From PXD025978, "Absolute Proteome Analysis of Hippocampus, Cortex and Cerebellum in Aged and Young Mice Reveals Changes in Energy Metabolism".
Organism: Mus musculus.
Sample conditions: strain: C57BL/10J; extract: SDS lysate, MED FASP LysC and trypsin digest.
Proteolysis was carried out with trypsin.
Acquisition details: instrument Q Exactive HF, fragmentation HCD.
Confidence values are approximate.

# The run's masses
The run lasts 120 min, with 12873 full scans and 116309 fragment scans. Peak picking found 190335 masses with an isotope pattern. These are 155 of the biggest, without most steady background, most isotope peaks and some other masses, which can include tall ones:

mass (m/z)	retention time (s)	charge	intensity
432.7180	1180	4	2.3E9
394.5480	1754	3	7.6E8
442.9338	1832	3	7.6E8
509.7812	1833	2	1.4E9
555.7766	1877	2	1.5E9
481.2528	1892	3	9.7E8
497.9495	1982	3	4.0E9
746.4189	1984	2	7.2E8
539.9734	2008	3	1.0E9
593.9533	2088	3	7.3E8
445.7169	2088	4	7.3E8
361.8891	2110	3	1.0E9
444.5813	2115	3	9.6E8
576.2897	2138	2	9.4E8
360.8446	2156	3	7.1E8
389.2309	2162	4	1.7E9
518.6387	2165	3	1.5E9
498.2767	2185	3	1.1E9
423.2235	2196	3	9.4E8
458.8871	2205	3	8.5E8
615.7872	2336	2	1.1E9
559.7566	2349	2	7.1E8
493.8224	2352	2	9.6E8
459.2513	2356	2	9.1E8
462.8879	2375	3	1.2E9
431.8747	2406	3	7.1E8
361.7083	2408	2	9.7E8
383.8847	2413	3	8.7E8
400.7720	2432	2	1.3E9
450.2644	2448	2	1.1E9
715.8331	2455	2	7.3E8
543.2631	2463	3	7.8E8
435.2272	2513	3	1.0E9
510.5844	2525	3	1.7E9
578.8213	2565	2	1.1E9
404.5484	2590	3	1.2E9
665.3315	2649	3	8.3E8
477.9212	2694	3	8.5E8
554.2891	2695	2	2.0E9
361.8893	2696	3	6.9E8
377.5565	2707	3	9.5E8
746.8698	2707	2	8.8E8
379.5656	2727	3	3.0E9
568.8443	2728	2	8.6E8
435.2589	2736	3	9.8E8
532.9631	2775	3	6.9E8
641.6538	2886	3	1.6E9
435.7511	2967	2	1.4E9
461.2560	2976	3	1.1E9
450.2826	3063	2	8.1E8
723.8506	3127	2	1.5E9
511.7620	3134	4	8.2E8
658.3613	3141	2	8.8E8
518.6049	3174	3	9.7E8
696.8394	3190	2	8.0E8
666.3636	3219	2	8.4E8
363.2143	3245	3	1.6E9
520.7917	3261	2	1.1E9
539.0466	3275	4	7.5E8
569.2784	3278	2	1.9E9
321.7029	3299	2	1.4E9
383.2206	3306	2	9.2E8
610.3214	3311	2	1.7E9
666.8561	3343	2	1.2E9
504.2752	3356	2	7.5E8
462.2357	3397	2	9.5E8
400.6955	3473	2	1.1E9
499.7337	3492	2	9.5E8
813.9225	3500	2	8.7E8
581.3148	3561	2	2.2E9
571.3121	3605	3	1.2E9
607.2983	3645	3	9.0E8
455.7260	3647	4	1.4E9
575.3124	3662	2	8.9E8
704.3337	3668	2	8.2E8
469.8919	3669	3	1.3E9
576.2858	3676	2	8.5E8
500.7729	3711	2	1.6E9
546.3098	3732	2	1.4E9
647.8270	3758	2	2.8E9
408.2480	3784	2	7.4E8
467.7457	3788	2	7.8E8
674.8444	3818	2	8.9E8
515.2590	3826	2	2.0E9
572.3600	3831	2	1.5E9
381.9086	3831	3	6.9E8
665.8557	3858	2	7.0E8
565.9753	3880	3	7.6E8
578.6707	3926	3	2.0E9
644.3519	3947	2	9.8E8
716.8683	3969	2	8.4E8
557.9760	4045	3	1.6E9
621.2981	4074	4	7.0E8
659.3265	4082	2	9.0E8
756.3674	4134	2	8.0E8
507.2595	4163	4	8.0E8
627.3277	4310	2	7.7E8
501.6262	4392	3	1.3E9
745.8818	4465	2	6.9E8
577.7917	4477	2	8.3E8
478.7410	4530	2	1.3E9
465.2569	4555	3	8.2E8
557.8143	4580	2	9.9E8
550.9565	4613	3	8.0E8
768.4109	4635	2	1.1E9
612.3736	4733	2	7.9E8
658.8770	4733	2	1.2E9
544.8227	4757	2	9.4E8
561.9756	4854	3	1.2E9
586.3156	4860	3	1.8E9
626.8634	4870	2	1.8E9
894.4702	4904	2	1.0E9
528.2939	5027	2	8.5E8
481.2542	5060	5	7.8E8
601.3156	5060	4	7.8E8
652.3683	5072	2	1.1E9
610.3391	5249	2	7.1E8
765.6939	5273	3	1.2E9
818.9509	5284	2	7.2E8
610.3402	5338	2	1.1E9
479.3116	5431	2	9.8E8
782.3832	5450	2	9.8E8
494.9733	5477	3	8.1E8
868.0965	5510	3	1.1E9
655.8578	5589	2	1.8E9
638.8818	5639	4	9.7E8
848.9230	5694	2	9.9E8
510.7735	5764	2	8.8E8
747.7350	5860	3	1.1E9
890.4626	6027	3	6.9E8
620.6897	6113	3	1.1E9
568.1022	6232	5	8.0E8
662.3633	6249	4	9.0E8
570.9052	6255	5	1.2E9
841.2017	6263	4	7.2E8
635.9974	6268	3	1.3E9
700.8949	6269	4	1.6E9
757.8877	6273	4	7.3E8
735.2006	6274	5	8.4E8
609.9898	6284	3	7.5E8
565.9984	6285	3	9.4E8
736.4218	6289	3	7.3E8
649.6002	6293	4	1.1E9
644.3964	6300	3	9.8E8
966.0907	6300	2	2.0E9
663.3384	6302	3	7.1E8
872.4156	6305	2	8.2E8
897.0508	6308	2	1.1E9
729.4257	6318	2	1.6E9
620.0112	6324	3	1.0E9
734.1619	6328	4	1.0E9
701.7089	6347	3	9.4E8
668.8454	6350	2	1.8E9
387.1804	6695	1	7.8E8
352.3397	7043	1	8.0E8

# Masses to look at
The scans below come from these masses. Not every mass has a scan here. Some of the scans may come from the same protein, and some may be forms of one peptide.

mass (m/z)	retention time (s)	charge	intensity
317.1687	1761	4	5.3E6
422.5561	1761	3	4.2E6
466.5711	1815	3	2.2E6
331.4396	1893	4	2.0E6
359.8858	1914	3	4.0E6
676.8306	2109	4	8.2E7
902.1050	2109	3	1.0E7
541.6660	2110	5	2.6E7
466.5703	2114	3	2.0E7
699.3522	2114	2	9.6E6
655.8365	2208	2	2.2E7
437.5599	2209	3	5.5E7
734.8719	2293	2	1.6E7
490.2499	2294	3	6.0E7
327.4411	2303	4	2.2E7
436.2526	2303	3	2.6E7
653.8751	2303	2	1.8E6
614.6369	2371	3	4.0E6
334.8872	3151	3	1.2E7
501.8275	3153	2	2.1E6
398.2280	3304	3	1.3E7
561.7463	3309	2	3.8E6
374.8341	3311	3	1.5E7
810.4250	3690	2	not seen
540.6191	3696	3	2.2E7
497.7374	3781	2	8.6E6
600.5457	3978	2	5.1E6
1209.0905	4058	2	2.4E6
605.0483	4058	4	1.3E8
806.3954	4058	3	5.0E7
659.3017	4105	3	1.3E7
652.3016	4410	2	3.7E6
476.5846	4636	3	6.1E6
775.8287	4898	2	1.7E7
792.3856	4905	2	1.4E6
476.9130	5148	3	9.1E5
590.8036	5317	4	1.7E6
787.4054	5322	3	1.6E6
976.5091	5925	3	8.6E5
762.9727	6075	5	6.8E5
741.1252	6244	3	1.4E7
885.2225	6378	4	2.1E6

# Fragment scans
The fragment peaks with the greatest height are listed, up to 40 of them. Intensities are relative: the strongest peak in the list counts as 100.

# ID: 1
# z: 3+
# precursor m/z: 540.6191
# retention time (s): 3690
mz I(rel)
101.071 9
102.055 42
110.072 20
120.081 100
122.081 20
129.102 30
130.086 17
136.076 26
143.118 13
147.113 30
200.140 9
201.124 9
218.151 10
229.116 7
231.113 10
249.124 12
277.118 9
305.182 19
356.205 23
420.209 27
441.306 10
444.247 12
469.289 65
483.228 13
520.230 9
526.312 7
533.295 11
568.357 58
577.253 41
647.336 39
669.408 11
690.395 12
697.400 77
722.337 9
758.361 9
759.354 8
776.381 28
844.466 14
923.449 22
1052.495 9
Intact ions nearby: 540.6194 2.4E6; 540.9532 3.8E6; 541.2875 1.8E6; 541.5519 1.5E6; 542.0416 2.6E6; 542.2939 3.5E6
ID: RQALVEFENIDSAK
Assignment confidence: 0.99
Labelled peaks:
m/z 120.08: imm(F)
m/z 697.40: b6
m/z 469.29: b4
m/z 568.36: b5
m/z 102.06: imm(E)
m/z 647.34: y6
m/z 147.11: y1
m/z 129.10: y1-H2O
m/z 776.38: y7
m/z 420.21: y4
m/z 356.21: b3
m/z 923.45: y8
m/z 305.18: y3
m/z 130.09: y1-NH3
m/z 844.47: b7
m/z 249.12: int(EF-CO)
m/z 669.41: a6
m/z 533.30: y5
m/z 218.15: y2
m/z 277.12: int(EF)
m/z 201.12: y2-NH3
m/z 1052.50: y9
m/z 200.14: y2-H2O
m/z 101.07: imm(Q)
m/z 759.35: y7-NH3

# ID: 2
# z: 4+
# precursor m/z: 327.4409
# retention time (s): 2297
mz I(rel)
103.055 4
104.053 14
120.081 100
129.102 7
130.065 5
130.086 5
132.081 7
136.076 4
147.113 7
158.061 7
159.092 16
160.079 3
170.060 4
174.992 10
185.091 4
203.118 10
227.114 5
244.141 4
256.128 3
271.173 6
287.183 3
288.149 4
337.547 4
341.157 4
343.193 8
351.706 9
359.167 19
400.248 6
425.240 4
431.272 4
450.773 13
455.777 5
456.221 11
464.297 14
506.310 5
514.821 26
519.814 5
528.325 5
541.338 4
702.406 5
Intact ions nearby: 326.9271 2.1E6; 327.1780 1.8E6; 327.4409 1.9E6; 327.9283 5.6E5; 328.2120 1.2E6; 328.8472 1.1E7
ID: FMTNRLLQRK
Assignment confidence: 0.90
Labelled peaks:
m/z 120.08: imm(F)
m/z 514.82: y8²⁺
m/z 464.30: y7²⁺
m/z 104.05: imm(M)
m/z 129.10: y1-H2O
m/z 147.11: y1
m/z 130.09: y1-NH3
m/z 506.31: y8-NH3²⁺
m/z 455.78: y7-NH3²⁺
m/z 431.27: y3

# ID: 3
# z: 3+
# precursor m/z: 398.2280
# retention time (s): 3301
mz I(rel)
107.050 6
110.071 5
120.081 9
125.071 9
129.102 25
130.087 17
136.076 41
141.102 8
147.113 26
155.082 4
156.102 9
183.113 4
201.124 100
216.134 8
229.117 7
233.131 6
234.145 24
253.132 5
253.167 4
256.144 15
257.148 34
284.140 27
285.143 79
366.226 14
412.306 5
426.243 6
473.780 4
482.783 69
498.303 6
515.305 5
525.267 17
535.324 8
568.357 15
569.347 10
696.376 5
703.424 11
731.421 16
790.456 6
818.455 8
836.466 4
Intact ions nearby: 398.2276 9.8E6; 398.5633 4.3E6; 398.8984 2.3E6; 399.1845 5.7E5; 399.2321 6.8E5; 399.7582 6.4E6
ID: DIIRAVGAYSK
Assignment confidence: 0.99
Labelled peaks:
m/z 201.12: a2
m/z 482.78: y9²⁺
m/z 136.08: imm(Y)
m/z 147.11: y1
m/z 129.10: y1-H2O
m/z 234.15: y2
m/z 525.27: y5
m/z 130.09: y1-NH3
m/z 569.35: b5
m/z 216.13: y2-H2O
m/z 229.12: b2
m/z 498.30: b4
m/z 426.24: y8²⁺
m/z 473.78: y9-H2O²⁺

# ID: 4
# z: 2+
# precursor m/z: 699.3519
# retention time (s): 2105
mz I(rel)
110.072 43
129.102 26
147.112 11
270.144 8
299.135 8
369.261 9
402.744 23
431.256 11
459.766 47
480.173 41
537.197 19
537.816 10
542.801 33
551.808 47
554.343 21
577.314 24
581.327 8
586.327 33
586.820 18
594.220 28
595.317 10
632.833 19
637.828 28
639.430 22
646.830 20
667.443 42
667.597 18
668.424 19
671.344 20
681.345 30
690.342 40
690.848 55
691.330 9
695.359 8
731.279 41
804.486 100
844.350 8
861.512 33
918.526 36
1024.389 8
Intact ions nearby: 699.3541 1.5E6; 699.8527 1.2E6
ID: RVLGQLHGGPSSCS
Assignment confidence: 0.99
Labelled peaks:
m/z 804.49: b7
m/z 690.85: precursor-NH3²⁺
m/z 459.77: b9²⁺
m/z 551.81: b11²⁺
m/z 110.07: imm(H)
m/z 480.17: y5
m/z 731.28: y8
m/z 690.34: precursor-H2O²⁺
m/z 918.53: b9
m/z 861.51: b8
m/z 542.80: b11-H2O²⁺
m/z 586.33: b12-H2O²⁺
m/z 637.83: b13-H2O²⁺
m/z 594.22: y7
m/z 402.74: b7²⁺
m/z 554.34: b5
m/z 646.83: b13²⁺
m/z 537.20: y6
m/z 586.82: b12-NH3²⁺
m/z 431.26: b8²⁺
m/z 595.32: b12²⁺
m/z 369.26: b3
m/z 299.14: int(GGPS)
m/z 844.35: y9

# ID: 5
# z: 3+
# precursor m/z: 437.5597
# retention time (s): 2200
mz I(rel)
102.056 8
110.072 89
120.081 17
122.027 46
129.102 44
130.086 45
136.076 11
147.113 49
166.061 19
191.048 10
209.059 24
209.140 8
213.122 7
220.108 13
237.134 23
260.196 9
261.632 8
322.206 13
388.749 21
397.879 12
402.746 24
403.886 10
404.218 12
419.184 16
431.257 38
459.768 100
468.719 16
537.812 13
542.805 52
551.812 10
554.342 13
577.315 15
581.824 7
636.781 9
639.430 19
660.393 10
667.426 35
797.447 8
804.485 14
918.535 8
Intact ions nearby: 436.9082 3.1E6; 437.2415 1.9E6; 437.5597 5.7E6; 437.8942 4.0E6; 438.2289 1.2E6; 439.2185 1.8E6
Against scan 4, this peptide measures about 87.03 Da lighter. The peaks in common include scan 4's b5, b7, b7²⁺, b8²⁺, b9, b9²⁺ and b11²⁺.
ID: RVLGQLHGGPSSC
Assignment confidence: 0.99
Labelled peaks:
m/z 459.77: b9²⁺
m/z 110.07: imm(H)
m/z 542.81: b11-H2O²⁺
m/z 122.03: y1
m/z 431.26: b8²⁺
m/z 667.43: b6
m/z 209.06: y2
m/z 402.75: b7²⁺
m/z 639.43: a6
m/z 120.08: b2-NH3²⁺
m/z 804.49: b7
m/z 554.34: b5
m/z 191.05: y2-H2O
m/z 551.81: b11²⁺
m/z 918.54: b9

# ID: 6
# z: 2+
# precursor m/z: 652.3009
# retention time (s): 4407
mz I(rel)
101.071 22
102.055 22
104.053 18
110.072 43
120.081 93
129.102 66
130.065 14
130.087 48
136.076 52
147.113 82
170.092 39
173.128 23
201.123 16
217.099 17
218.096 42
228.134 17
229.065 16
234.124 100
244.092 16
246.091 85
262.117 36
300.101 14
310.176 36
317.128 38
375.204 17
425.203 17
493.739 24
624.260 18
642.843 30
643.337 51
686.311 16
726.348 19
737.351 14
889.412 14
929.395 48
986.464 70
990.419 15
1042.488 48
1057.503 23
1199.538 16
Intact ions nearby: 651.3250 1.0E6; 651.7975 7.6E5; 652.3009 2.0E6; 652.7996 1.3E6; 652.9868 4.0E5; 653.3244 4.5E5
ID: NFLNENFDYK
Assignment confidence: 0.99
Labelled peaks:
m/z 234.12: a2
m/z 120.08: imm(F)
m/z 147.11: y1
m/z 129.10: y1-H2O
m/z 136.08: imm(Y)
m/z 130.09: y1-NH3
m/z 929.40: y7
m/z 1042.49: y8
m/z 310.18: y2
m/z 262.12: b2
m/z 102.06: imm(E)
m/z 425.20: y3
m/z 375.20: b3
m/z 228.13: int(LN)
m/z 686.31: y5
m/z 244.09: int(NE)

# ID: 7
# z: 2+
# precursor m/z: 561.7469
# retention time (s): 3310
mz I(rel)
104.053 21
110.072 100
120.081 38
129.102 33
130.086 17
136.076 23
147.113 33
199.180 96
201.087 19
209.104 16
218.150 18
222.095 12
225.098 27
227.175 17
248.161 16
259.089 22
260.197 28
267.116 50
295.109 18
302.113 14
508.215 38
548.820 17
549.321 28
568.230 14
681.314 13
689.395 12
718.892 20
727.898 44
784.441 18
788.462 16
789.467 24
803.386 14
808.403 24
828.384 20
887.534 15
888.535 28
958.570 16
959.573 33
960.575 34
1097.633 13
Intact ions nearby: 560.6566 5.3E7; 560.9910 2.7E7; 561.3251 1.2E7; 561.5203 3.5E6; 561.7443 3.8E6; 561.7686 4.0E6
ID: MYFLTAHHC
Assignment confidence: 0.70
Labelled peaks:
m/z 110.07: imm(H)
m/z 267.12: a2
m/z 120.08: imm(F)
m/z 136.08: imm(Y)
m/z 259.09: y2
m/z 104.05: imm(M)
m/z 828.38: y7
m/z 295.11: b2
m/z 568.23: y5
m/z 681.31: y6

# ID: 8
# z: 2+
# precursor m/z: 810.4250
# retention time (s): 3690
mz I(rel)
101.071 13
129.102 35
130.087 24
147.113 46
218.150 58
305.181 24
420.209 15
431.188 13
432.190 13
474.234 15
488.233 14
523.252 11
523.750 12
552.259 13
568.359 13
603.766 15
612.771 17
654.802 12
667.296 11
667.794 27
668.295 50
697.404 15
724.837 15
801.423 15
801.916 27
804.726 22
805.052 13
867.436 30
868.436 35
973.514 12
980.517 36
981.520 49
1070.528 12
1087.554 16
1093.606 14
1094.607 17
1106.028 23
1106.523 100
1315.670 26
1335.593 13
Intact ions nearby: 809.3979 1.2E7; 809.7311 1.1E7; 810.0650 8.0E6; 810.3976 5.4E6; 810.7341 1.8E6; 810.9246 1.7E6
Same neutral mass as scan 1, at another charge and at about the same time. The peaks in common include scan 1's b5, b6, y1, y2, y3 and y4.
ID: RQALVEFENIDSAK
Assignment confidence: 0.99
Labelled peaks:
m/z 218.15: y2
m/z 147.11: y1
m/z 129.10: y1-H2O
m/z 801.92: precursor-NH3²⁺
m/z 1315.67: b11
m/z 305.18: y3
m/z 130.09: y1-NH3
m/z 1087.55: b9
m/z 697.40: b6
m/z 801.42: precursor-H2O²⁺
m/z 420.21: y4
m/z 101.07: imm(Q)
m/z 568.36: b5
m/z 1070.53: b9-NH3
m/z 973.51: b8

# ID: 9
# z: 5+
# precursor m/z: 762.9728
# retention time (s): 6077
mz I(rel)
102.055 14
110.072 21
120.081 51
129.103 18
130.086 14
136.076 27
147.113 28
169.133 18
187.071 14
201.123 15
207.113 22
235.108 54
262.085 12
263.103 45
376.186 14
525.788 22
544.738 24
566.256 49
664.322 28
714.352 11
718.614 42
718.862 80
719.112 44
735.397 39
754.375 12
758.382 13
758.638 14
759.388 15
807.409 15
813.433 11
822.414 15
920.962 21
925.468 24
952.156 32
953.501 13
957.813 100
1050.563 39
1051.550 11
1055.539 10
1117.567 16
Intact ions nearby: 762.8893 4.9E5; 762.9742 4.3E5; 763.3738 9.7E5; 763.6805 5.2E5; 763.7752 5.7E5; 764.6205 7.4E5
ID: DFISFGSGEPPASEYHSFVLYHNNSPRWSELLK
Assignment confidence: 0.60
Labelled peaks:
m/z 957.81: y24³⁺
m/z 235.11: a2
m/z 120.08: imm(F)
m/z 263.10: b2
m/z 147.11: y1
m/z 136.08: imm(Y)
m/z 925.47: y23³⁺
m/z 110.07: imm(H)
m/z 129.10: y1-H2O
m/z 822.41: y13²⁺
m/z 130.09: y1-NH3
m/z 376.19: b3
m/z 102.06: imm(E)

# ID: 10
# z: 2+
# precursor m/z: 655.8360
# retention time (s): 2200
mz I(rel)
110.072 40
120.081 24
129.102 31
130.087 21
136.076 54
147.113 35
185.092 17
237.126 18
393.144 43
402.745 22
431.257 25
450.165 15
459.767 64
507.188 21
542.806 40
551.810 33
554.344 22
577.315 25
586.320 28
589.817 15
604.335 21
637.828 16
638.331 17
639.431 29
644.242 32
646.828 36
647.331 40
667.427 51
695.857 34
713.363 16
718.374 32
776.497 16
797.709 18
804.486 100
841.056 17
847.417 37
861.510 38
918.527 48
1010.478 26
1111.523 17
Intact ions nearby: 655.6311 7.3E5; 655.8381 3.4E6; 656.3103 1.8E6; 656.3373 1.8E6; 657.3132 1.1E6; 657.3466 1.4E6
The same neutral mass as scan 5, in a different charge state and at about the same time. Shared peaks include that scan's b5, b6, b7, b7²⁺, b8²⁺, b9, b9²⁺ and b11²⁺.
ID: RVLGQLHGGPSSC
Assignment confidence: 0.99
Labelled peaks:
m/z 804.49: b7
m/z 459.77: b9²⁺
m/z 667.43: b6
m/z 918.53: b9
m/z 393.14: y4
m/z 647.33: precursor-NH3²⁺
m/z 110.07: imm(H)
m/z 542.81: b11-H2O²⁺
m/z 861.51: b8
m/z 646.83: precursor-H2O²⁺
m/z 551.81: b11²⁺
m/z 644.24: y7
m/z 639.43: a6
m/z 586.32: b12-H2O²⁺
m/z 431.26: b8²⁺
m/z 402.75: b7²⁺
m/z 554.34: b5
m/z 507.19: y6
m/z 185.09: int(PS)
m/z 450.17: y5

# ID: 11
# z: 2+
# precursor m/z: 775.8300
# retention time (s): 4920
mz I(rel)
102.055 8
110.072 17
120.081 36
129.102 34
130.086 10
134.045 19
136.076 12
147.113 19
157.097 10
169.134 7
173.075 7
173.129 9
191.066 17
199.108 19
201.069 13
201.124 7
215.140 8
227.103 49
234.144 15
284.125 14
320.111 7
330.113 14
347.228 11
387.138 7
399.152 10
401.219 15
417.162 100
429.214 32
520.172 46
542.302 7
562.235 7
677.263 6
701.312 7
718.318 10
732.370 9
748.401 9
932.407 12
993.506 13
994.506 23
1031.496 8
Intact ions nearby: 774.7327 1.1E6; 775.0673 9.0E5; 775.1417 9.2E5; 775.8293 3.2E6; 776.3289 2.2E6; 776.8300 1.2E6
ID: GVSGSCNIDVVCPEGD
Assignment confidence: 0.99
Labelled peaks:
m/z 417.16: y4
m/z 227.10: int(PE)
m/z 520.17: y5
m/z 129.10: a2
m/z 134.05: y1
m/z 199.11: int(PE-CO)
m/z 191.07: y2
m/z 330.11: int(CPE)
m/z 284.13: int(PEG)
m/z 201.07: int(CP)
m/z 932.41: b10
m/z 399.15: y4-H2O
m/z 157.10: b2
m/z 718.32: b8
m/z 102.06: imm(E)
m/z 320.11: y3
m/z 173.08: int(CP-CO)

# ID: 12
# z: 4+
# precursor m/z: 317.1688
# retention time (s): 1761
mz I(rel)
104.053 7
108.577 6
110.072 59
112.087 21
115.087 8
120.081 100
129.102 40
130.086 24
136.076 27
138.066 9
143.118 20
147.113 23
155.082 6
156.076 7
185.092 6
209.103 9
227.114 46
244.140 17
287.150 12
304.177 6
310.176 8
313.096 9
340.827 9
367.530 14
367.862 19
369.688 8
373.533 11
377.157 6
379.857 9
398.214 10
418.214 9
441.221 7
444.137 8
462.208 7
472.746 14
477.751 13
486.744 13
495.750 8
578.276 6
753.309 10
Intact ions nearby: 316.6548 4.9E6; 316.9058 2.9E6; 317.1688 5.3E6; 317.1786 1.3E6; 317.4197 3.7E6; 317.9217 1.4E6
ID: FRYDRPFHK
Assignment confidence: 0.98
Labelled peaks:
m/z 120.08: imm(F)
m/z 110.07: imm(H)
m/z 129.10: y1-H2O
m/z 136.08: imm(Y)
m/z 130.09: y1-NH3
m/z 147.11: y1
m/z 112.09: imm(R-NH3)
m/z 287.15: b2-NH3
m/z 373.53: y8³⁺
m/z 418.21: b6²⁺
m/z 369.69: b5²⁺
m/z 304.18: b2

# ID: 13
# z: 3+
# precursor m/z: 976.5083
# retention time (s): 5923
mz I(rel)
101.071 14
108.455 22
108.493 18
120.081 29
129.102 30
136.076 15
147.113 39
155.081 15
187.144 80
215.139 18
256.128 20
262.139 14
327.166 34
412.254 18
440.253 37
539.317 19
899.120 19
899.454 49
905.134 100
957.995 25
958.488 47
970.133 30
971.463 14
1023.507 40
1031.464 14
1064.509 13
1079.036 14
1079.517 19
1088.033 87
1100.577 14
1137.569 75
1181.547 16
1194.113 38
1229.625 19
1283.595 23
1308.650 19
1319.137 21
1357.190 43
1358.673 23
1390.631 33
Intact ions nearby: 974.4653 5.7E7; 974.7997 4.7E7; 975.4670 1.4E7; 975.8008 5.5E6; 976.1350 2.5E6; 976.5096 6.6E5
ID: TIPGTALVEMGDEYAVERAVTHLNNVK
Assignment confidence: 0.90
Labelled peaks:
m/z 905.13: y25³⁺
m/z 1088.03: y19²⁺
m/z 187.14: a2
m/z 1137.57: y20²⁺
m/z 958.49: y17²⁺ M+1
m/z 1357.19: y25²⁺
m/z 1023.51: y18²⁺
m/z 147.11: y1
m/z 1194.11: y21²⁺
m/z 440.25: int(PGTAL)
m/z 327.17: int(PGTA)
m/z 129.10: y1-H2O
m/z 958.00: y17²⁺
m/z 256.13: int(PGT)
m/z 1308.65: y24²⁺
m/z 1079.52: y19-NH3²⁺
m/z 1229.63: y22²⁺
m/z 539.32: int(PGTALV)
m/z 215.14: b2
m/z 155.08: int(PG)
m/z 136.08: imm(Y)
m/z 1079.04: y19-H2O²⁺

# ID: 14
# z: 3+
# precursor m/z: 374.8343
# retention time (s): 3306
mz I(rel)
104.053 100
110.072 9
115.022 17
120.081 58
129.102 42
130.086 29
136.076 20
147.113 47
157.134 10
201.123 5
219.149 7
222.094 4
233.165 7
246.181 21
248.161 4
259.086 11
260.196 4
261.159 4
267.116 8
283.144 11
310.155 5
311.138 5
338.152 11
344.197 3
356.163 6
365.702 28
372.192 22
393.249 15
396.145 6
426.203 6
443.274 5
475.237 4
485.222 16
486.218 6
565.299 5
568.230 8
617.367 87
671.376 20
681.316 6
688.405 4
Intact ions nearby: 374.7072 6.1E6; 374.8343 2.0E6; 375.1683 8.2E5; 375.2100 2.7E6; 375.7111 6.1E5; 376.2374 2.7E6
ID: MYFLTAHHC
Assignment confidence: 0.50
Labelled peaks:
m/z 104.05: imm(M)
m/z 120.08: imm(F)
m/z 136.08: imm(Y)
m/z 259.09: y2
m/z 110.07: imm(H)
m/z 568.23: y5
m/z 267.12: a2
m/z 681.32: y6
m/z 396.15: y3

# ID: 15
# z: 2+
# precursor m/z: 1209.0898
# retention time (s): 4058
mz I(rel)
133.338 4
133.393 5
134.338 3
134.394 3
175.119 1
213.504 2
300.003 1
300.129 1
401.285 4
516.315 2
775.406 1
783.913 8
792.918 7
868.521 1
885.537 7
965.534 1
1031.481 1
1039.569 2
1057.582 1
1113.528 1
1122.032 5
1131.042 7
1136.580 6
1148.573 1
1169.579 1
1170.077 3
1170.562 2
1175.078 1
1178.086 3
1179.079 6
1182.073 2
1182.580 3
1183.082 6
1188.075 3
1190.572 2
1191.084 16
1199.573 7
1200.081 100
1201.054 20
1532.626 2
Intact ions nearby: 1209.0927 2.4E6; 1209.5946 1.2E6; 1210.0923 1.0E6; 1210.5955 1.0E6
ID: GVSGSCNIDVVCPEGDGRRDIIR
Assignment confidence: 0.90
Labelled peaks:
m/z 1200.08: precursor-H2O²⁺
m/z 783.91: y14-H2O²⁺
m/z 792.92: y14²⁺
m/z 1131.04: y21²⁺
m/z 885.54: y7
m/z 1122.03: b22²⁺
m/z 401.29: y3
m/z 516.32: y4
m/z 1532.63: b16
m/z 1039.57: y9-H2O
m/z 1113.53: b22-NH3²⁺
m/z 1031.48: b11
m/z 1057.58: y9
m/z 868.52: y7-NH3
m/z 175.12: y1

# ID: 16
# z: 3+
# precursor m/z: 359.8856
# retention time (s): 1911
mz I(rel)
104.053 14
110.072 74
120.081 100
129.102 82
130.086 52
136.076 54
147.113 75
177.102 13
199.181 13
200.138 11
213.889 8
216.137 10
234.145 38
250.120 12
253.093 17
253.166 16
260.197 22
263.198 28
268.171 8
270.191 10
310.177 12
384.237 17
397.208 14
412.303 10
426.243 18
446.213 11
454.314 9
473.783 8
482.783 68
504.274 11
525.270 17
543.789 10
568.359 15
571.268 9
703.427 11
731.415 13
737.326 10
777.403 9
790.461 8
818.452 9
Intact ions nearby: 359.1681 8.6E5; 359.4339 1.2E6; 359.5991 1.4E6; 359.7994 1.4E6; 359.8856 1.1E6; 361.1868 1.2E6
Against scan 3, the neutral mass is about 115.03 Da lighter. The peaks in common include that scan's y1, y2, y5, y8²⁺ and y9²⁺. Moved by the same mass: that scan's b5 to 454.31 (b4 here).
ID: IIRAVGAYSK
Assignment confidence: 0.99
Labelled peaks:
m/z 129.10: y1-H2O
m/z 147.11: y1
m/z 482.78: y9²⁺
m/z 136.08: imm(Y)
m/z 130.09: y1-NH3
m/z 234.15: y2
m/z 426.24: y8²⁺
m/z 384.24: int(RAVG)
m/z 525.27: y5
m/z 397.21: y3
m/z 199.18: a2
m/z 216.14: y2-H2O
m/z 454.31: b4

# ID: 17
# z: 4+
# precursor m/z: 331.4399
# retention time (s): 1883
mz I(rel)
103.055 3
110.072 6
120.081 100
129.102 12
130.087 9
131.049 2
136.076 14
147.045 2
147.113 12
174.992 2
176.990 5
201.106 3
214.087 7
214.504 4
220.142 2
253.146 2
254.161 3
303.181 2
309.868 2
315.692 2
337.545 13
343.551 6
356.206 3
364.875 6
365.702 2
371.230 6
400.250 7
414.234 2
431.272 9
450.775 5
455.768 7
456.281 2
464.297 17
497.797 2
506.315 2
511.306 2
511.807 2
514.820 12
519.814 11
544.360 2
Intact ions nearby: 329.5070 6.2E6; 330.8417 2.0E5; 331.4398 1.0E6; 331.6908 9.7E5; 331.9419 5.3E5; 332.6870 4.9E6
Compared with scan 2, the neutral mass is about 16.00 Da heavier. The peaks in common include that scan's y1, y3, y7²⁺ and y8²⁺.
ID: FM(+15.99)TNRLLQRK
Assignment confidence: 0.95
Labelled peaks:
m/z 120.08: imm(F)
m/z 464.30: y7²⁺
m/z 129.10: y1-H2O
m/z 147.11: y1
m/z 514.82: y8²⁺
m/z 130.09: y1-NH3
m/z 431.27: y3
m/z 343.55: y8³⁺
m/z 506.32: y8-NH3²⁺
m/z 309.87: y7³⁺
m/z 544.36: y4

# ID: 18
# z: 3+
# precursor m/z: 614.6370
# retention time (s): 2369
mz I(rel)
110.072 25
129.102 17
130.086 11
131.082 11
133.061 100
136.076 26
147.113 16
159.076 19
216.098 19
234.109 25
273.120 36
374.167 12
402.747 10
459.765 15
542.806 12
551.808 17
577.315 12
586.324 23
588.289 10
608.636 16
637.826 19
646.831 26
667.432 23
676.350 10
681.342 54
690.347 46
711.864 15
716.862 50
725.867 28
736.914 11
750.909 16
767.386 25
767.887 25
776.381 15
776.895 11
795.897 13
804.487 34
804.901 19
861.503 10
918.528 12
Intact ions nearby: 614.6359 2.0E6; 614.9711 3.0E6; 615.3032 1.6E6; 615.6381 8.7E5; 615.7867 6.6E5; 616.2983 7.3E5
Relative to scan 4, this peptide measures about 444.20 Da heavier. The peaks in common include scan 4's b7, b7²⁺, b8, b9, b9²⁺, b11²⁺ and b13²⁺.
ID: RVLGQLHGGPSSCSATGTN
Assignment confidence: 0.99
Labelled peaks:
m/z 133.06: y1
m/z 681.34: b14-H2O²⁺
m/z 716.86: b15-H2O²⁺
m/z 690.35: b14²⁺
m/z 273.12: y3-H2O
m/z 804.49: b7
m/z 725.87: b15²⁺
m/z 646.83: b13²⁺
m/z 767.89: b16-H2O²⁺ M+1
m/z 234.11: y2
m/z 110.07: imm(H)
m/z 767.39: b16-H2O²⁺
m/z 586.32: b12-H2O²⁺
m/z 667.43: b6
m/z 159.08: int(SA)
m/z 216.10: y2-H2O
m/z 804.90: b17²⁺
m/z 637.83: b13-H2O²⁺
m/z 551.81: b11²⁺
m/z 608.64: precursor-H2O³⁺
m/z 459.77: b9²⁺
m/z 795.90: b17-H2O²⁺
m/z 374.17: y4-H2O
m/z 542.81: b11-H2O²⁺
m/z 918.53: b9
m/z 131.08: int(SA-CO)
m/z 861.50: b8
m/z 402.75: b7²⁺

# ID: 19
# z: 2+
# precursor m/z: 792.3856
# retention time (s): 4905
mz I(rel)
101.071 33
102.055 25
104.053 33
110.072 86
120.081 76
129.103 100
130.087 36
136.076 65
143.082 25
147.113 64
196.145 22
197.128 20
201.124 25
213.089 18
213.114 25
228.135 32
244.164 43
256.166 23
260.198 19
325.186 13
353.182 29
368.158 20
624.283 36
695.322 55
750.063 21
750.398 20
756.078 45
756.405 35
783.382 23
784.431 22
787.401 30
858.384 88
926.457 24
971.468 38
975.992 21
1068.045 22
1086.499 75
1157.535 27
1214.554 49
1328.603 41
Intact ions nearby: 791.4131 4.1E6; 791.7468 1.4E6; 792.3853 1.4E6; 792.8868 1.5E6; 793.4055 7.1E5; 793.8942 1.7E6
ID: AALNGADIYAGCCTLK
Assignment confidence: 0.99
Labelled peaks:
m/z 129.10: y1-H2O
m/z 858.38: y8
m/z 1086.50: y10
m/z 136.08: imm(Y)
m/z 147.11: y1
m/z 695.32: y7
m/z 1214.55: y12
m/z 1328.60: y13
m/z 971.47: y9
m/z 130.09: y1-NH3
m/z 624.28: y6
m/z 228.14: int(LN)
m/z 353.18: b4-NH3
m/z 1157.54: y11
m/z 143.08: b2
m/z 783.38: precursor-H2O²⁺
m/z 256.17: b3
m/z 260.20: y2

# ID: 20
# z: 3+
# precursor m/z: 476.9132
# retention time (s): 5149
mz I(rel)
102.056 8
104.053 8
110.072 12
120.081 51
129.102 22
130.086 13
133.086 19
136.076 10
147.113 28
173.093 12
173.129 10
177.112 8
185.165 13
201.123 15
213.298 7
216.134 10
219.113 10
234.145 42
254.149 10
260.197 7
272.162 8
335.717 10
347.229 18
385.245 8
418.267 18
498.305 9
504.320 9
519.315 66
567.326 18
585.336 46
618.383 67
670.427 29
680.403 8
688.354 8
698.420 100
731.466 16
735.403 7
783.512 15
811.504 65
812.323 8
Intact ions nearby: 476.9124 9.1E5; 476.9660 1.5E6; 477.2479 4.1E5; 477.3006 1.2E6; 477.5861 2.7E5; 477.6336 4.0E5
ID: LCN(+0.98)DHEVLPFIK
Assignment confidence: 0.60
Labelled peaks:
m/z 120.08: imm(F)
m/z 147.11: y1
m/z 129.10: y1-H2O
m/z 130.09: y1-NH3
m/z 110.07: imm(H)
m/z 504.32: y4
m/z 102.06: imm(E)
m/z 812.32: b7
m/z 260.20: y2

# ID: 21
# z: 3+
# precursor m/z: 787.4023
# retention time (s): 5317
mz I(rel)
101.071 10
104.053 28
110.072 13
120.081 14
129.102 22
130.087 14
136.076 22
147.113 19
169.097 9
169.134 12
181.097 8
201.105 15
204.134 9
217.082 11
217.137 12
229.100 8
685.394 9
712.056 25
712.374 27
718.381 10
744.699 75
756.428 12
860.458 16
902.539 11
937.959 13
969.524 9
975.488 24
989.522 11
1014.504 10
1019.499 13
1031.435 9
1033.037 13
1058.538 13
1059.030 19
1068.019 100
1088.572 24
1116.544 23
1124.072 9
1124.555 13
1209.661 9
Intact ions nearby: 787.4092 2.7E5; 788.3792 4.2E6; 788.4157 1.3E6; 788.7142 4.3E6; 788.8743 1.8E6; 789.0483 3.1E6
ID: IMDQQRLEPEFFRVGFYGK
Assignment confidence: 0.90
Labelled peaks:
m/z 104.05: imm(M)
m/z 129.10: y1-H2O
m/z 136.08: imm(Y)
m/z 147.11: y1
m/z 120.08: imm(F)
m/z 130.09: y1-NH3
m/z 1058.54: y17²⁺
m/z 217.14: a2
m/z 101.07: imm(Q)
m/z 1014.50: b8
m/z 204.13: y2
Likely co-fragmented peptide: MPPYDEETQAIIDAAQEARSK [z=3] - b2 229.10, y6 718.38, y8 860.46, y9 975.49, y10 1088.57

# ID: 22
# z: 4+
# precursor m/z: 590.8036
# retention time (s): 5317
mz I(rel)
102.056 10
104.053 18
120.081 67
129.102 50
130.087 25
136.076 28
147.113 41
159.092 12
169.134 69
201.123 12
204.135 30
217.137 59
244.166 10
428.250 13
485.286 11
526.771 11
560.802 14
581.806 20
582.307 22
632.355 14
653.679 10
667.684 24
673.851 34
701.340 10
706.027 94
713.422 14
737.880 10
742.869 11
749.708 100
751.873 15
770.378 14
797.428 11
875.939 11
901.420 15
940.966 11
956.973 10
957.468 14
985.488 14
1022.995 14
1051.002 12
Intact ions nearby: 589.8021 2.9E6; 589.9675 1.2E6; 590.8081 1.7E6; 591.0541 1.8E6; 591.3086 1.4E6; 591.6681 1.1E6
ID: IMDQQRLEPEFFRVGFYGK
Assignment confidence: 0.90
Labelled peaks:
m/z 749.71: y18³⁺
m/z 706.03: y17³⁺
m/z 120.08: imm(F)
m/z 217.14: a2
m/z 129.10: y1-H2O
m/z 147.11: y1
m/z 673.85: y11²⁺
m/z 204.14: y2
m/z 136.08: imm(Y)
m/z 130.09: y1-NH3
m/z 667.68: y16³⁺
m/z 582.31: y14³⁺
m/z 104.05: imm(M)
m/z 560.80: y9²⁺
m/z 102.06: imm(E)

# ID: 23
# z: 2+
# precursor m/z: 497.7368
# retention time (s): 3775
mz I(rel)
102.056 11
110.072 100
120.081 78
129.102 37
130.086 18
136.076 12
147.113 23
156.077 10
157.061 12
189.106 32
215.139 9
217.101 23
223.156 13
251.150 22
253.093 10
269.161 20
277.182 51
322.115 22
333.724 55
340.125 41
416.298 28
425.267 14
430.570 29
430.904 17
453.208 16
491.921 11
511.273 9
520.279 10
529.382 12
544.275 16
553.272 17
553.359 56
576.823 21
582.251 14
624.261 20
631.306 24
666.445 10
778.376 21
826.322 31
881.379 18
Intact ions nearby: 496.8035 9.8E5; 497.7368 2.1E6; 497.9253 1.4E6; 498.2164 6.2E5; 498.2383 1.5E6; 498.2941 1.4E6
ID: LCFSTSSHL
Assignment confidence: 0.99
Labelled peaks:
m/z 110.07: imm(H)
m/z 120.08: imm(F)
m/z 189.11: a2
m/z 631.31: y6
m/z 217.10: b2
m/z 251.15: y2-H2O
m/z 778.38: y7
m/z 269.16: y2
m/z 881.38: y8
m/z 544.28: y5

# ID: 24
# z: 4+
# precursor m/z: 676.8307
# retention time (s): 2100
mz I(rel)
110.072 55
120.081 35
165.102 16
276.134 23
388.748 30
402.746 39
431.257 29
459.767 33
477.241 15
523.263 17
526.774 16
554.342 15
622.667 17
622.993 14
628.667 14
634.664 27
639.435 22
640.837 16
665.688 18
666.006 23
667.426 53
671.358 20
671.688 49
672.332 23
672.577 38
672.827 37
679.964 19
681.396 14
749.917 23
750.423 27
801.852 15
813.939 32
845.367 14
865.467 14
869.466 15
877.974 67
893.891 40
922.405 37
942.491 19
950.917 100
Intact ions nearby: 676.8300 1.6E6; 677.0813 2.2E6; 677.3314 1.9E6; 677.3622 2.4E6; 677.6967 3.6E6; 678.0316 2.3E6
Relative to scan 18, this peptide measures about 862.40 Da heavier. Shared peaks include scan 18's b6, b7²⁺ and b9²⁺.
ID: RVLGQLHGGPSSCSATGTNRSDQYGR
Assignment confidence: 0.90
Labelled peaks:
m/z 950.92: y19²⁺
m/z 110.07: imm(H)
m/z 667.43: b6
m/z 893.89: y17²⁺
m/z 402.75: b7²⁺
m/z 672.58: precursor-NH3⁴⁺
m/z 922.41: y18²⁺
m/z 672.83: precursor-NH3⁴⁺ M+1
m/z 120.08: b2-NH3²⁺
m/z 459.77: b9²⁺
m/z 431.26: b8²⁺
m/z 672.33: precursor-H2O⁴⁺
m/z 639.44: a6
m/z 679.96: y20³⁺
m/z 523.26: y4
m/z 801.85: y15²⁺
m/z 554.34: b5
m/z 845.37: y16²⁺

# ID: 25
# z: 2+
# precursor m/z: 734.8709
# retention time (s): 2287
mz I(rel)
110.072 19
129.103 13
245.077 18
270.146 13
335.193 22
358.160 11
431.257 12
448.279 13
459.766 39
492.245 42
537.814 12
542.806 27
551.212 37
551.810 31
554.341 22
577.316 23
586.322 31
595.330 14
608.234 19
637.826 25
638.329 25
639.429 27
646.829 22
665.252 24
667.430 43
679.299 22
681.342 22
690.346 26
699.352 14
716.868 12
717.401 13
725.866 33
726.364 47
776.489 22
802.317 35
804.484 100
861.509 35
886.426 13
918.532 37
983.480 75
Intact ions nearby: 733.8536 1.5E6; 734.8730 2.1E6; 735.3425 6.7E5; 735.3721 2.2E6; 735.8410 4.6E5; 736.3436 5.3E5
Relative to scan 4, the neutral mass is about 71.04 Da heavier. Recurring here: that scan's b7, b8, b8²⁺, b9, b9²⁺, b11²⁺, b12²⁺ and b13²⁺. Moved by the same mass: that scan's y5 to 551.21 (y6 here), y6 to 608.23 (y7 here), y7 to 665.25 (y8 here), y8 to 802.32 (y9 here).
ID: RVLGQLHGGPSSCSA
Assignment confidence: 0.99
Labelled peaks:
m/z 804.48: b7
m/z 726.36: precursor-NH3²⁺
m/z 667.43: b6
m/z 459.77: b9²⁺
m/z 918.53: b9
m/z 551.21: y6
m/z 802.32: y9
m/z 861.51: b8
m/z 725.87: precursor-H2O²⁺
m/z 551.81: b11²⁺
m/z 586.32: b12-H2O²⁺
m/z 542.81: b11-H2O²⁺
m/z 639.43: a6
m/z 690.35: b14²⁺
m/z 638.33: b13-H2O²⁺ M+1
m/z 637.83: b13-H2O²⁺
m/z 665.25: y8
m/z 554.34: b5
m/z 646.83: b13²⁺
m/z 681.34: b14-H2O²⁺
m/z 776.49: a7
m/z 608.23: y7
m/z 110.07: imm(H)
m/z 595.33: b12²⁺
m/z 431.26: b8²⁺

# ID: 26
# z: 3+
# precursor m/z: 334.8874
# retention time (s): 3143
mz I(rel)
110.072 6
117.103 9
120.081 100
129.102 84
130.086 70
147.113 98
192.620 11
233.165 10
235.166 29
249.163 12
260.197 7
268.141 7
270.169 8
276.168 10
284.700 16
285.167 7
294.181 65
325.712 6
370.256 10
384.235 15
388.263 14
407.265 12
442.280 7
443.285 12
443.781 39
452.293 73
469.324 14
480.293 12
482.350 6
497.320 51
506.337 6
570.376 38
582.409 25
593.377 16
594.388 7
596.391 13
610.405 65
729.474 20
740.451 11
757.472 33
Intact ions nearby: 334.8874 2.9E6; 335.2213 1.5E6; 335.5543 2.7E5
ID: VQRIVIFK
Assignment confidence: 0.99
Labelled peaks:
m/z 120.08: imm(F)
m/z 147.11: y1
m/z 129.10: y1-H2O
m/z 452.29: y7²⁺
m/z 130.09: y1-NH3
m/z 294.18: y2
m/z 497.32: b4
m/z 443.78: y7-NH3²⁺
m/z 384.24: b3
m/z 388.26: y6²⁺
m/z 469.32: a4
m/z 596.39: b5
m/z 407.27: y3
m/z 249.16: b4²⁺
m/z 480.29: b4-NH3
m/z 192.62: b3²⁺
m/z 276.17: y2-H2O
m/z 285.17: int(QR)
m/z 506.34: y4

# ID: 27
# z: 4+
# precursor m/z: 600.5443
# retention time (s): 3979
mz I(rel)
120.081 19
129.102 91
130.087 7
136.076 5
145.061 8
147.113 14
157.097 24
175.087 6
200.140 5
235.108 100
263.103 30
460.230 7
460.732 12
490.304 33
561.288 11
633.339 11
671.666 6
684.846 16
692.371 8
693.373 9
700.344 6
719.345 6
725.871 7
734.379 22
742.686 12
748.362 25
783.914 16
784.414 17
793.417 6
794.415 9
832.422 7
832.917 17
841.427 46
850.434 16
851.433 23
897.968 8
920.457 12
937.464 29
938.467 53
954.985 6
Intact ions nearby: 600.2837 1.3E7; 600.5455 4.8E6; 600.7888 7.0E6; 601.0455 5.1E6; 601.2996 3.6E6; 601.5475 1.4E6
ID: GVSGSCNIDVVCPEGD(-18.01)GRRDIIR
Assignment confidence: 0.15
Also possible: GVSGSCNIDVVCPEGDGRRD(-18.01)IIR - 0.15
The site of the modification is ambiguous.
Labelled peaks for the first candidate:
m/z 129.10: a2
m/z 841.43: y15²⁺
m/z 748.36: y21³⁺
m/z 157.10: b2
m/z 734.38: y13²⁺
m/z 784.41: y14²⁺ M+1
m/z 832.92: y15-NH3²⁺
m/z 783.91: y14²⁺
m/z 684.85: y12²⁺
m/z 633.34: y11²⁺
m/z 561.29: y15³⁺
m/z 897.97: y16²⁺
m/z 145.06: int(SG)
m/z 832.42: y15-H2O²⁺
m/z 725.87: y13-NH3²⁺
m/z 719.35: y20³⁺
m/z 700.34: y19³⁺
m/z 954.99: y17²⁺

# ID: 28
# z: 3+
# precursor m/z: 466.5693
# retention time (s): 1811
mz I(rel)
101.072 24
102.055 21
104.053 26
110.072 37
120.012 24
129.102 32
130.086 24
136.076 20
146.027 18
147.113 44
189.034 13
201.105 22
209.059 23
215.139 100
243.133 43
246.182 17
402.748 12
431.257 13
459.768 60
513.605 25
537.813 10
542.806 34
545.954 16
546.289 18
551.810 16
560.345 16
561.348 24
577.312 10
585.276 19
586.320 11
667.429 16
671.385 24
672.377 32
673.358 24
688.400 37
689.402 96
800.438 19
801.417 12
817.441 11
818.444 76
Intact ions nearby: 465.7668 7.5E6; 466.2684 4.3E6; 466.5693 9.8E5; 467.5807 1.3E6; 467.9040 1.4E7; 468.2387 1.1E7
The same neutral mass as scan 4, in a different charge state, but 5 min earlier. Recurring here: that scan's b7²⁺, b8²⁺, b9²⁺ and b11²⁺.
ID: RVLGQLHGGPSSCS
Assignment confidence: 0.85
Labelled peaks:
m/z 459.77: b9²⁺
m/z 110.07: imm(H)
m/z 542.81: b11-H2O²⁺
m/z 101.07: imm(Q)
m/z 209.06: y2
m/z 551.81: b11²⁺
m/z 667.43: b6
m/z 431.26: b8²⁺
m/z 402.75: b7²⁺
m/z 586.32: b12-H2O²⁺

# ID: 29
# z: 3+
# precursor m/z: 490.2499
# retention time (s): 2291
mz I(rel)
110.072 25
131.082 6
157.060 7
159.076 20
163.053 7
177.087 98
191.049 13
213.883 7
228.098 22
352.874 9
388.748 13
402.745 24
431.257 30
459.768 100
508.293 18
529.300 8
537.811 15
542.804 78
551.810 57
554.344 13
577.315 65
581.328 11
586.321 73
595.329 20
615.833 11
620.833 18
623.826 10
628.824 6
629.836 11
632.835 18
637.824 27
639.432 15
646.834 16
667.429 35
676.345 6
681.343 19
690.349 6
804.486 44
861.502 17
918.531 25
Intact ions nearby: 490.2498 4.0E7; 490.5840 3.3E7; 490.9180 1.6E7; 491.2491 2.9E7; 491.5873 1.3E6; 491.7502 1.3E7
Same neutral mass as scan 25, in a different charge state and at about the same time. Shared peaks include that scan's b8, b8²⁺, b9, b9²⁺, b11²⁺, b12²⁺, b13²⁺ and b14²⁺.
ID: RVLGQLHGGPSSCSA
Assignment confidence: 0.99
Labelled peaks:
m/z 459.77: b9²⁺
m/z 177.09: y2
m/z 542.80: b11-H2O²⁺
m/z 586.32: b12-H2O²⁺
m/z 551.81: b11²⁺
m/z 804.49: b7
m/z 667.43: b6
m/z 431.26: b8²⁺
m/z 637.82: b13-H2O²⁺
m/z 918.53: b9
m/z 110.07: imm(H)
m/z 402.75: b7²⁺
m/z 159.08: y2-H2O
m/z 595.33: b12²⁺
m/z 681.34: b14-H2O²⁺
m/z 508.29: b10²⁺
m/z 861.50: b8
m/z 646.83: b13²⁺
m/z 639.43: a6
m/z 554.34: b5
m/z 191.05: int(SC)
m/z 163.05: int(SC-CO)
m/z 690.35: b14²⁺

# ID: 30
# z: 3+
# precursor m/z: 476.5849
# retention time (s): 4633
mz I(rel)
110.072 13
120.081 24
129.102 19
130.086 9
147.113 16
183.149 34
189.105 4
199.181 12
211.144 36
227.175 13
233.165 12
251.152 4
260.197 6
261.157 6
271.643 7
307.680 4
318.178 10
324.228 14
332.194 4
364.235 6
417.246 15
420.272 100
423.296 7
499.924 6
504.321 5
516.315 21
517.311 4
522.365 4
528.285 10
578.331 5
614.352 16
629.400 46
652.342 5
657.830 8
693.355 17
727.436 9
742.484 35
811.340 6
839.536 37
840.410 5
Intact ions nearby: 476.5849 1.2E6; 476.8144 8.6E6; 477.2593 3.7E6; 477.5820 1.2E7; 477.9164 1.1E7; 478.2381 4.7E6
ID: LCNDHEVLPFIK
Assignment confidence: 0.90
Labelled peaks:
m/z 120.08: imm(F)
m/z 129.10: y1-H2O
m/z 147.11: y1
m/z 110.07: imm(H)
m/z 130.09: y1-NH3
m/z 657.83: y11²⁺
m/z 811.34: b7
m/z 260.20: y2
m/z 504.32: y4
m/z 189.11: a2

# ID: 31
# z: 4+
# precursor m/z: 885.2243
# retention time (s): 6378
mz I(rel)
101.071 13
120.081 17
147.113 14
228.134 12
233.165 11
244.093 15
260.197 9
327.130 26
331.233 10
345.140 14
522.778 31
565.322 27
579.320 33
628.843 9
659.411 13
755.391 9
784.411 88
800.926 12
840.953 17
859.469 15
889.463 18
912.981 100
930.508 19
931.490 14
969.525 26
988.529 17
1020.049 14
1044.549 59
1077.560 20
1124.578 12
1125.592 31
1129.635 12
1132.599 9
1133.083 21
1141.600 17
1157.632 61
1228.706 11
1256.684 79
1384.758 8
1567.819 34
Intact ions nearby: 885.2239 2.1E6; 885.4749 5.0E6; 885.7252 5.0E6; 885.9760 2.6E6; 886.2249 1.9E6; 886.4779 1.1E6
ID: LFDVREVANLVQDTLGSLPTIMHVDDSLQAIK
Assignment confidence: 0.99
Labelled peaks:
m/z 912.98: y17²⁺
m/z 784.41: y14²⁺
m/z 1157.63: b10
m/z 1044.55: b9
m/z 1567.82: y14
m/z 579.32: b10²⁺
m/z 1125.59: y10
m/z 522.78: b9²⁺
m/z 969.53: y18²⁺
m/z 327.13: int(QDT-H2O)
m/z 1133.08: y21-NH3²⁺
m/z 1077.56: y20²⁺
m/z 930.51: b8
m/z 889.46: y8
m/z 1141.60: y21²⁺
m/z 840.95: y15²⁺
m/z 988.53: y9
m/z 120.08: imm(F)
m/z 244.09: int(QD)
m/z 859.47: b7
m/z 147.11: y1
m/z 1020.05: y19²⁺
m/z 345.14: int(QDT)
m/z 659.41: y6
m/z 101.07: imm(Q)
m/z 228.13: int(NL)
m/z 800.93: b14²⁺
m/z 1129.64: a10
m/z 233.17: a2
m/z 331.23: y3
m/z 260.20: y2
m/z 1384.76: b12

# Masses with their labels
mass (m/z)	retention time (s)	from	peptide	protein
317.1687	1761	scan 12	FRYDRPFHK	Dock4 (or a close relative)
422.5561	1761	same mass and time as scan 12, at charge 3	FRYDRPFHK	Dock4 (or a close relative)
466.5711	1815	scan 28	RVLGQLHGGPSSCS	Protease 1 (P15636) of Achromobacter lyticus, a contaminant
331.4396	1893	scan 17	FM(+15.99)TNRLLQRK	Rps24
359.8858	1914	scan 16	IIRAVGAYSK	Protease 1 (P15636) of Achromobacter lyticus, a contaminant
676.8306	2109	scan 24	RVLGQLHGGPSSCSATGTNRSDQYGR	Protease 1 (P15636) of Achromobacter lyticus, a contaminant
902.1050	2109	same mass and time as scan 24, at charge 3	RVLGQLHGGPSSCSATGTNRSDQYGR	Protease 1 (P15636) of Achromobacter lyticus, a contaminant
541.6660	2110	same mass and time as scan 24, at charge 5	RVLGQLHGGPSSCSATGTNRSDQYGR	Protease 1 (P15636) of Achromobacter lyticus, a contaminant
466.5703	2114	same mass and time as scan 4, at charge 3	RVLGQLHGGPSSCS	Protease 1 (P15636) of Achromobacter lyticus, a contaminant
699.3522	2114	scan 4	RVLGQLHGGPSSCS	Protease 1 (P15636) of Achromobacter lyticus, a contaminant
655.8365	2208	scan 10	RVLGQLHGGPSSC	Protease 1 (P15636) of Achromobacter lyticus, a contaminant
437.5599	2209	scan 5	RVLGQLHGGPSSC	Protease 1 (P15636) of Achromobacter lyticus, a contaminant
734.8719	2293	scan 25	RVLGQLHGGPSSCSA	Protease 1 (P15636) of Achromobacter lyticus, a contaminant
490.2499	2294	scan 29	RVLGQLHGGPSSCSA	Protease 1 (P15636) of Achromobacter lyticus, a contaminant
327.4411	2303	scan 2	FMTNRLLQRK	Rps24
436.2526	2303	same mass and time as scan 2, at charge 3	FMTNRLLQRK	Rps24
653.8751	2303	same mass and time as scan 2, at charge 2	FMTNRLLQRK	Rps24
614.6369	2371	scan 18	RVLGQLHGGPSSCSATGTN	Protease 1 (P15636) of Achromobacter lyticus, a contaminant
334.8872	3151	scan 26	VQRIVIFK	Hnrnpll
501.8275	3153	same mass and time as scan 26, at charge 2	VQRIVIFK	Hnrnpll
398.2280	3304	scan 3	DIIRAVGAYSK	Protease 1 (P15636) of Achromobacter lyticus, a contaminant
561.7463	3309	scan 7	MYFLTAHHC (uncertain)	Protease 1 (P15636) of Achromobacter lyticus, a contaminant, if the peptide is right
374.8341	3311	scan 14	MYFLTAHHC (only a guess)	Protease 1 (P15636) of Achromobacter lyticus, a contaminant, if the peptide is right
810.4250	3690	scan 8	RQALVEFENIDSAK	Hnrnpll
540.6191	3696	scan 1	RQALVEFENIDSAK	Hnrnpll
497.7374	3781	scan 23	LCFSTSSHL	Hnrnpll
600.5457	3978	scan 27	GVSGSCNIDVVCPEGD(-18.01)GRRDIIR (only a guess)	Protease 1 (P15636) of Achromobacter lyticus, a contaminant, if the peptide is right
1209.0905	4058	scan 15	GVSGSCNIDVVCPEGDGRRDIIR	Protease 1 (P15636) of Achromobacter lyticus, a contaminant
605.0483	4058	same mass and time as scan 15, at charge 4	GVSGSCNIDVVCPEGDGRRDIIR	Protease 1 (P15636) of Achromobacter lyticus, a contaminant
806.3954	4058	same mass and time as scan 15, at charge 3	GVSGSCNIDVVCPEGDGRRDIIR	Protease 1 (P15636) of Achromobacter lyticus, a contaminant
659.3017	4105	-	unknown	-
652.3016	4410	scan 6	NFLNENFDYK	Dock4
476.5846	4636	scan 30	LCNDHEVLPFIK	Hnrnpll
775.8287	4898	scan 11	GVSGSCNIDVVCPEGD	Protease 1 (P15636) of Achromobacter lyticus, a contaminant
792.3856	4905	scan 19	AALNGADIYAGCCTLK	Hnrnpll
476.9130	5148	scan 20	LCN(+0.98)DHEVLPFIK (uncertain)	Hnrnpll, if the peptide is right
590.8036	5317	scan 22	IMDQQRLEPEFFRVGFYGK	Dock4
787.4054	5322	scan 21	IMDQQRLEPEFFRVGFYGK	Dock4
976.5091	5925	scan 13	TIPGTALVEMGDEYAVERAVTHLNNVK	Hnrnpll
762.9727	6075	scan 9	DFISFGSGEPPASEYHSFVLYHNNSPRWSELLK (uncertain)	Dock4, if the peptide is right
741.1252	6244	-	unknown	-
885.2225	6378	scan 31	LFDVREVANLVQDTLGSLPTIMHVDDSLQAIK	Dock4

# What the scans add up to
- Scans 1, 8, 13, 19, 23, 26 and 30: 6 peptides of Heterogeneous nuclear ribonucleoprotein L-like (Hnrnpll, Q921F4). These scans cover residues 161-174, 244-251, 272-287, 419-445, 522-533 and 583-591 of its 591 residues. Scan 20 may belong here too.
- Scans 3, 4, 5, 10, 11, 15, 16, 18, 24, 25, 28 and 29: 9 peptides of Protease 1 (P15636, Achromobacter lyticus), a common contaminant. These scans cover residues 206-235 and 409-434 of its 653 residues. Scans 7, 14 and 27 may belong here too.
- Scans 6, 12, 21, 22 and 31: 4 peptides of Dedicator of cytokinesis protein 4 (Dock4, P59764). These scans cover residues 777-808, 993-1002, 1315-1333 and 1425-1433 of its 1978 residues. 1 of the peptides could also come from a close relative. Scan 9 may belong here too.